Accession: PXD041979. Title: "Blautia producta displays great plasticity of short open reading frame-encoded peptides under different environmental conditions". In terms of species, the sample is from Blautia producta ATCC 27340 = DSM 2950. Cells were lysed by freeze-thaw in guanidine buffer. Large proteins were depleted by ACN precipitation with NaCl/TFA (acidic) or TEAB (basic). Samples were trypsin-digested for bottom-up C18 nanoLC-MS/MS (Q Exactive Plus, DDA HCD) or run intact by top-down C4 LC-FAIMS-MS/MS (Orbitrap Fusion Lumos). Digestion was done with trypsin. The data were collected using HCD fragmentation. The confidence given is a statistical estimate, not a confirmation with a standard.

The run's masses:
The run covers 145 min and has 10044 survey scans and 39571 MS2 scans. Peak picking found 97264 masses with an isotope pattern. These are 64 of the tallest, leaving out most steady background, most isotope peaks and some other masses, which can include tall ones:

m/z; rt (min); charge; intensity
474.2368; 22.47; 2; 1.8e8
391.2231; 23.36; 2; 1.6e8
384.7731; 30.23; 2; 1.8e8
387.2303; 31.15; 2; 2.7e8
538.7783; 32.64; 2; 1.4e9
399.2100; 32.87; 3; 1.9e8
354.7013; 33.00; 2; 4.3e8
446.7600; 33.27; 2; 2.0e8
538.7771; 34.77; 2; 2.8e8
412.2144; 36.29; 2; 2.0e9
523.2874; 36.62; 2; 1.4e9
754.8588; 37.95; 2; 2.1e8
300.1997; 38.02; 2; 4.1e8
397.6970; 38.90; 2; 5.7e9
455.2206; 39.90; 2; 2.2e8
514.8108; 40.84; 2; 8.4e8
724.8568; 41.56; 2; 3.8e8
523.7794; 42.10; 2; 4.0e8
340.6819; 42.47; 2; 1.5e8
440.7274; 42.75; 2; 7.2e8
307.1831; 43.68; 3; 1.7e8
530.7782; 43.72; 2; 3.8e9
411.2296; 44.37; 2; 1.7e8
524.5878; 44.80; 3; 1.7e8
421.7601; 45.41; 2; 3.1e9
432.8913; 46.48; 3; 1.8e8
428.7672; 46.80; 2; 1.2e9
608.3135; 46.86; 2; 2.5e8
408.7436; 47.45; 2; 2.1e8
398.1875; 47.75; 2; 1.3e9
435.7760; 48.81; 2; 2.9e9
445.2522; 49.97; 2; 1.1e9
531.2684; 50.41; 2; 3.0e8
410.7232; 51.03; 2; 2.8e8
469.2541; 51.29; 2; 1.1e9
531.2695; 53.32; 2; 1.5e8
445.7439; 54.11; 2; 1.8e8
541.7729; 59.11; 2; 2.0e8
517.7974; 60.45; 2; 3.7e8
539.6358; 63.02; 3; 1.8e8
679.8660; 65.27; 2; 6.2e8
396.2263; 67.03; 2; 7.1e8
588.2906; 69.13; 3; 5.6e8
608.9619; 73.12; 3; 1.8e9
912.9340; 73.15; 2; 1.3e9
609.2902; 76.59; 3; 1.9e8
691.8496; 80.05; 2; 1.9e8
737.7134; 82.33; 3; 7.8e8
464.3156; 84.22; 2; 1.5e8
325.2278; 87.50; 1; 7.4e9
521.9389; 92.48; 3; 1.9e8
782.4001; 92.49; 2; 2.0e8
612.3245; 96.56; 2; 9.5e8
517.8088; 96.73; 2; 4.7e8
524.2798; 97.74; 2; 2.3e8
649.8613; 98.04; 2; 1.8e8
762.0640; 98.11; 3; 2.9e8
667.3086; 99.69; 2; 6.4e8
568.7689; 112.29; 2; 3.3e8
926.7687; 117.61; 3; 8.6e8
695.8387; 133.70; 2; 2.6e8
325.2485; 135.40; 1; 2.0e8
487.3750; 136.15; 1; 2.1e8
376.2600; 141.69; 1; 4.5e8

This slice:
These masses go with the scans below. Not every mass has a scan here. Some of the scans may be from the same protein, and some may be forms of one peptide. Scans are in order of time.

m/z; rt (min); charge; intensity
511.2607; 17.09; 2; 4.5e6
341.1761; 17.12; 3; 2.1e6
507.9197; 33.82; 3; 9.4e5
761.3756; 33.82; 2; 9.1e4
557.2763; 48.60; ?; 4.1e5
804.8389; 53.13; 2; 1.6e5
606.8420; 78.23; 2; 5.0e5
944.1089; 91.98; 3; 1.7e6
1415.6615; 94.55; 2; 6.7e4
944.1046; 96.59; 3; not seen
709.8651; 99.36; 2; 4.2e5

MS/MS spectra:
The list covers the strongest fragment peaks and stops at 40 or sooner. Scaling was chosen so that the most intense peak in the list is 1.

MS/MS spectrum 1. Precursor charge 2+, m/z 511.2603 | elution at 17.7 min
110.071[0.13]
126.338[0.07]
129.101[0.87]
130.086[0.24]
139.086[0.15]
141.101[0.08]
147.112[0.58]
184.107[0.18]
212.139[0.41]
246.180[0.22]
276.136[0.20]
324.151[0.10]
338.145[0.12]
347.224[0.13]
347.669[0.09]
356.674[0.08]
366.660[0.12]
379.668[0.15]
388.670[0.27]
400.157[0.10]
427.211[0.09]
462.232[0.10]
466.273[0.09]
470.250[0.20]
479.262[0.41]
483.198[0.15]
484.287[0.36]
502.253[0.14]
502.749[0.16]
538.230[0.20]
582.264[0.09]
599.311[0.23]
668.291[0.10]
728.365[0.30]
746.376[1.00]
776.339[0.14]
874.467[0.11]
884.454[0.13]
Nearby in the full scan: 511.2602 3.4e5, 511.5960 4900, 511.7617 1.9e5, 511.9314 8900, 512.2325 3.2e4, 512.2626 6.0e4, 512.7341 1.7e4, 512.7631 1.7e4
Fragment assignments: 746.376 y6, 129.101 y1-H2O, 147.112 y1, 212.139 b2-CH4SO, 479.262 prec-CH4SO(2+), 484.287 y4, 728.365 y6-H2O, 388.670 b6(2+), 130.086 y1-NH3, 599.311 y5, 246.180 y2, 538.230 b4, 276.136 b2, 502.749 prec-NH3(2+), 379.668 b6-H2O(2+), 502.253 prec-H2O(2+), 776.339 b6, 110.071 H immonium, 347.224 y3, 338.145 b5(2+), 874.467 y7, 400.157 internal FDH, 466.273 y4-H2O
Interpretation: M[Oxidation]KFDHTVK
How sure: high, 99%
Other possibilities: none close
From: Phage protein (GXM18_17895, A0ABX6JED9)

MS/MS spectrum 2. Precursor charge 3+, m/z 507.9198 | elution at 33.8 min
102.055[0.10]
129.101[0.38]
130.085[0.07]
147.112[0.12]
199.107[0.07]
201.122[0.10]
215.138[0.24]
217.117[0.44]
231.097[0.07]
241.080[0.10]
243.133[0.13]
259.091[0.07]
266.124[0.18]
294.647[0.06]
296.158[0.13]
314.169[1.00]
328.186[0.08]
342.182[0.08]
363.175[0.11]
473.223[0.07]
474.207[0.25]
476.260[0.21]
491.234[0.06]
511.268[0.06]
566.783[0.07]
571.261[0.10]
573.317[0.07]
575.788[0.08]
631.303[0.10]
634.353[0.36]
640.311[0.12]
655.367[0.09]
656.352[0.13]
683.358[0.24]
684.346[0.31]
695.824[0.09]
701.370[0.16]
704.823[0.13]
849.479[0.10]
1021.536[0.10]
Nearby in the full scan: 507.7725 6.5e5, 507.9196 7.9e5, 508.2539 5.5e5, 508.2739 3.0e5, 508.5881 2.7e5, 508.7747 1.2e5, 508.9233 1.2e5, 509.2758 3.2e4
Fragment assignments: 129.101 y1-H2O, 634.353 y6, 215.138 a2, 243.133 b2, 640.311 y12(2+), 147.112 y1, 102.055 E immonium, 1021.536 y10, 631.303 y12-H2O(2+), 201.122 y2-NH3, 849.479 y8, 695.824 y13-H2O(2+), 575.788 y11(2+), 566.783 y11-H2O(2+), 130.085 y1-NH3, 511.268 y10(2+)
Interpretation: IEEEGDSKPTFAAK
How sure: high, 99%
Other possibilities: none close
From: DUF4367 domain-containing protein (GXM18_12440, A0ABX6J817)

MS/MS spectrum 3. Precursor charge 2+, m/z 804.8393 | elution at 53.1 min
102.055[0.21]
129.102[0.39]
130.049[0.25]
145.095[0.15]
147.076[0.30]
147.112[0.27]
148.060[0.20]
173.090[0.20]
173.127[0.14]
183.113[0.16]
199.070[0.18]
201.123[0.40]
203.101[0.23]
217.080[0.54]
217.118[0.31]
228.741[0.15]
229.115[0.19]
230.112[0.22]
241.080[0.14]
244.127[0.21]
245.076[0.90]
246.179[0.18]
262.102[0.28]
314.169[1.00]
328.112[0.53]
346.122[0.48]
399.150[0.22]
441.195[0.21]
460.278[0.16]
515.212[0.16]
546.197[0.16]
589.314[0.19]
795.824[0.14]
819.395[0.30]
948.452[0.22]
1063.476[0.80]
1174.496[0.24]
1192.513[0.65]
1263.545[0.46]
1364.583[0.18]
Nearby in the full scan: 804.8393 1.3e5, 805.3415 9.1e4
Fragment assignments: 314.169 internal DVV, 245.076 b2, 1063.476 y9, 1192.513 y10, 217.080 a2, 328.112 b3-H2O, 346.122 b3, 1263.545 y11, 129.102 y1-H2O, 819.395 y7, 147.112 y1, 1174.496 y10-H2O, 399.150 b4-H2O, 948.452 y8, 102.055 E immonium, 173.090 internal TA, 589.314 y5, 1364.583 y12, 246.179 y2, 460.278 y4, 546.197 b5, 145.095 internal TA-CO, 795.824 prec-H2O(2+)
Interpretation: DETAEDETEEDVVK
How sure: high, 99%
Other possibilities: none close
From: DUF4367 domain-containing protein (GXM18_12440, A0ABX6J817)

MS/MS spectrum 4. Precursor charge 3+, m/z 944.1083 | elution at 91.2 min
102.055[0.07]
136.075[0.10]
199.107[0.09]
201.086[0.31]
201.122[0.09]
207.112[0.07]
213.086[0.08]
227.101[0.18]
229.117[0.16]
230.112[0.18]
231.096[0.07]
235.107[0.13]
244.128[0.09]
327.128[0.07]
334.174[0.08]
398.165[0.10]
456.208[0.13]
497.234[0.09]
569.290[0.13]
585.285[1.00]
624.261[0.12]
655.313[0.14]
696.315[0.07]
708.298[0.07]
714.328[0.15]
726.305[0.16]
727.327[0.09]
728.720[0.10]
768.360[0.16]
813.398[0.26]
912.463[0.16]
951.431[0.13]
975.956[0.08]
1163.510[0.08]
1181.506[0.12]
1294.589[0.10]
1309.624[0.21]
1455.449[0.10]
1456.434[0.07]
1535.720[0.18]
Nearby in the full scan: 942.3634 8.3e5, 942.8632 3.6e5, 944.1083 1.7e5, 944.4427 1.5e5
Fragment assignments: 585.285 y5, 813.398 y7, 1309.624 y12, 227.101 internal PE, 230.112 internal AGT, 1535.720 y14, 768.360 y14(2+), 229.117 internal VE, 726.305 b6, 912.463 y8, 714.328 y6, 655.313 y12(2+), 569.290 internal PAGTEI, 456.208 internal PAGTE, 624.261 internal PEPDNA, 1181.506 b11, 1294.589 b12, 398.165 internal PDNA, 136.075 Y immonium, 201.122 internal VE-CO, 199.107 internal PE-CO, 244.128 y2-H2O, 497.234 internal PDNAV, 213.086 internal PD, 708.298 b6-H2O, 102.055 E immonium, 696.315 y6-H2O, 231.096 internal TE, 327.128 internal PDN
Interpretation: VNGQ[Deamidated]YYPAGTEIPEPDNAVVEPPEDK picked at isotope +1
How sure: fairly high, 90%
Other possibilities: none close
From: Phage protein (GXM18_17895, A0ABX6JED9)

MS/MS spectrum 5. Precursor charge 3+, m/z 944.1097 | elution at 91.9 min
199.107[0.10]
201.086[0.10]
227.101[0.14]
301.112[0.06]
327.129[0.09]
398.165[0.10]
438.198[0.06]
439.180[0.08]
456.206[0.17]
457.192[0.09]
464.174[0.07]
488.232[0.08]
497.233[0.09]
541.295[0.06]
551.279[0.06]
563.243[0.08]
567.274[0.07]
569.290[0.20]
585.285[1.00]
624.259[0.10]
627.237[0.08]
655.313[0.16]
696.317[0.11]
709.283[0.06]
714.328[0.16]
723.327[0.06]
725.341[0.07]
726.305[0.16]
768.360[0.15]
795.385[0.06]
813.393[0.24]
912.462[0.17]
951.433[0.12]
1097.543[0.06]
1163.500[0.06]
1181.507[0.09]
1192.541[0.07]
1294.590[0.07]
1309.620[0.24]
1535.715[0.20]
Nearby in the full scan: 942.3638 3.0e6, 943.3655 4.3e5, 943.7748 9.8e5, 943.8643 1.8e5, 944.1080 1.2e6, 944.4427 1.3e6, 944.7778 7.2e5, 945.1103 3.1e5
Fragment assignments: 585.285 y5, 813.393 y7, 1309.620 y12, 1535.715 y14, 569.290 internal PAGTEI, 456.206 internal PAGTE, 912.462 y8, 726.305 b6, 714.328 y6, 655.313 y12(2+), 768.360 y14(2+), 227.101 internal PE, 696.317 y6-H2O, 624.259 internal PEPDNA, 398.165 internal PDNA, 199.107 internal PE-CO, 1181.507 b11, 327.129 internal YY, 497.233 internal PDNAV, 439.180 internal PEPD, 563.243 b5, 488.232 y4, 1294.590 b12, 464.174 internal N[Deamidated]GQY, 567.274 y5-H2O, 795.385 y7-H2O, 1163.500 b11-H2O, 709.283 b6-NH3, 301.112 internal N[Deamidated]GQ, 1097.543 y10
Interpretation: VN[Deamidated]GQYYPAGTEIPEPDNAVVEPPEDK picked at isotope +1
How sure: fairly high, 85%
Other possibilities: none close
From: Phage protein (GXM18_17895, A0ABX6JED9)

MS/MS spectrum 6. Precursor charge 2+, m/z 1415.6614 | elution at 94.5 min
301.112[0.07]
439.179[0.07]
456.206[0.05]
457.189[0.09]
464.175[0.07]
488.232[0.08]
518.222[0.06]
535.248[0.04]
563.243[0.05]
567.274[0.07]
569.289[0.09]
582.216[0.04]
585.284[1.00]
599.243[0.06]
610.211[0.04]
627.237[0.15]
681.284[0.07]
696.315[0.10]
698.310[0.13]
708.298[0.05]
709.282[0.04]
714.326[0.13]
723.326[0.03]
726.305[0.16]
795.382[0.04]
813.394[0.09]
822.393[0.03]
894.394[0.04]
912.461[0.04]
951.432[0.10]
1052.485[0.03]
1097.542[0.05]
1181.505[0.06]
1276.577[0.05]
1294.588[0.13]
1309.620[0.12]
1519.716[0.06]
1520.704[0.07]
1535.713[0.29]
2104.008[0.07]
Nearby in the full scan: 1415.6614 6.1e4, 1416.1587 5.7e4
Fragment assignments: 585.284 y5, 1535.713 y14, 726.305 b6, 714.326 y6, 698.310 a6, 1294.588 b12, 1309.620 y12, 696.315 y6-H2O, 813.394 y7, 569.289 internal PAGTEI, 488.232 y4, 464.175 internal N[Deamidated]GQY, 567.274 y5-H2O, 301.112 internal N[Deamidated]GQ, 439.179 internal PEPD, 2104.008 y20, 1181.505 b11, 456.206 internal PAGTE, 1097.542 y10, 708.298 b6-H2O, 563.243 b5, 1276.577 b12-H2O, 912.461 y8, 535.248 a5, 894.394 b8, 795.382 y7-H2O, 709.282 b6-NH3
Interpretation: VN[Deamidated]GQYYPAGTEIPEPDNAVVEPPEDK picked at isotope +1
How sure: fairly high, 85%
Other possibilities: none close
From: Phage protein (GXM18_17895, A0ABX6JED9)

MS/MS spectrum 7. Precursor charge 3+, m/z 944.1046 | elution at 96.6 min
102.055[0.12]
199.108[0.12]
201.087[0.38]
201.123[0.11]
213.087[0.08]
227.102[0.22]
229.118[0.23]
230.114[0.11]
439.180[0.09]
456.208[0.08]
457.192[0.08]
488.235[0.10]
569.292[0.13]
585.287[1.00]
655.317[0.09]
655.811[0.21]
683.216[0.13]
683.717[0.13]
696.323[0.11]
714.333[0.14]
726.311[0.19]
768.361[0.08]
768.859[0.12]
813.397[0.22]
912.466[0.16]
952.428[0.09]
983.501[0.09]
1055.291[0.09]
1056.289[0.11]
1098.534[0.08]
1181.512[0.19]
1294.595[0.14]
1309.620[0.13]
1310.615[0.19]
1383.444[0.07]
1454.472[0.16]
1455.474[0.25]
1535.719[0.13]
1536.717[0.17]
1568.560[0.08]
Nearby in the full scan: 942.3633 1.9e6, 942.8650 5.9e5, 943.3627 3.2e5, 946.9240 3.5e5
Fragment assignments: 585.287 y5, 229.118 internal VE, 813.397 y7, 227.102 internal PE, 655.811 y12(2+), 1310.615 y12, 1181.512 b11, 726.311 b6, 1536.717 y14, 912.466 y8, 1294.595 b12, 714.333 y6, 569.292 internal PAGTEI, 102.055 E immonium, 768.859 y14(2+), 199.108 internal PE-CO, 230.114 internal AGT, 696.323 y6-H2O, 201.123 internal VE-CO, 488.235 y4, 983.501 y9, 439.180 internal PEPD, 456.208 internal PAGTE, 1098.534 y10, 213.087 internal PD
Interpretation: VN[Deamidated]GQYYPAGTEIPEPDN[Deamidated]AVVEPPEDK
How sure: medium, 80%
Other possibilities: VNGQ[Deamidated]YYPAGTEIPEPDN[Deamidated]AVVEPPEDK, very low, 10%
The site of the modification is ambiguous.
From: Phage protein (GXM18_17895, A0ABX6JED9)

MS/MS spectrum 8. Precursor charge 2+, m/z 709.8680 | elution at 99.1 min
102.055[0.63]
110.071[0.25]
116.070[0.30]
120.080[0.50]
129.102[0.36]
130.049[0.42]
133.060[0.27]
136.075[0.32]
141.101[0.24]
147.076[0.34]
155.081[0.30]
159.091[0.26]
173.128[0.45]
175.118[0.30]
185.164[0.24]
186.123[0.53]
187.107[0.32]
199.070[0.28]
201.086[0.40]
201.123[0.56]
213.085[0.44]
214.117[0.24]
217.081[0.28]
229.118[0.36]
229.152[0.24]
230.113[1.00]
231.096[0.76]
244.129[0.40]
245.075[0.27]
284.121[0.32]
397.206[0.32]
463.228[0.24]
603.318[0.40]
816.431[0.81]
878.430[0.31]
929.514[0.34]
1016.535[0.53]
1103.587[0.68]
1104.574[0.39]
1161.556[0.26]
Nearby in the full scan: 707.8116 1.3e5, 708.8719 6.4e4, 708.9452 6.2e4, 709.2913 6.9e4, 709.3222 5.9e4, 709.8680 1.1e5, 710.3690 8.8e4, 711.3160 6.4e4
Fragment assignments: 816.431 y6, 1103.587 y9, 102.055 E immonium, 1016.535 y8, 603.318 y4, 929.514 y7, 175.118 y1, 159.091 W immonium
Interpretation: SDLSSINVELWR
How sure: fairly high, 95%
Other possibilities: none close
From: DUF4367 domain-containing protein (GXM18_12440, A0ABX6J817)

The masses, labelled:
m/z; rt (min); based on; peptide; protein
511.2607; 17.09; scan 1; M[Oxidation]KFDHTVK; Phage protein (A0ABX6JED9)
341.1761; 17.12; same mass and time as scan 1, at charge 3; M[Oxidation]KFDHTVK; Phage protein (A0ABX6JED9)
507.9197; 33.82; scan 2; IEEEGDSKPTFAAK; DUF4367 domain-containing protein (A0ABX6J817)
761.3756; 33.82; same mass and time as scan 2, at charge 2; IEEEGDSKPTFAAK; DUF4367 domain-containing protein (A0ABX6J817)
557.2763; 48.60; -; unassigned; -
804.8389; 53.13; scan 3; DETAEDETEEDVVK; DUF4367 domain-containing protein (A0ABX6J817)
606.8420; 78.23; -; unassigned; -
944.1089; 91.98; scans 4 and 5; VNGQ[Deamidated]YYPAGTEIPEPDNAVVEPPEDK picked at isotope +1; Phage protein (A0ABX6JED9)
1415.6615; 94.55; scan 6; VN[Deamidated]GQYYPAGTEIPEPDNAVVEPPEDK picked at isotope +1; Phage protein (A0ABX6JED9)
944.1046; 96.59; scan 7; VN[Deamidated]GQYYPAGTEIPEPDN[Deamidated]AVVEPPEDK (site uncertain); Phage protein (A0ABX6JED9)
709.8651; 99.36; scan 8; SDLSSINVELWR; DUF4367 domain-containing protein (A0ABX6J817)

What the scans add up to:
- Scans 1, 4, 5, 6 and 7: 2 peptides of Phage protein (GXM18_17895, A0ABX6JED9). These scans cover residues 1-34 of its 60 residues.
- Scans 2, 3 and 8: 3 peptides of DUF4367 domain-containing protein (GXM18_12440, A0ABX6J817). These scans cover residues 76-89 and 261-286 of its 315 residues.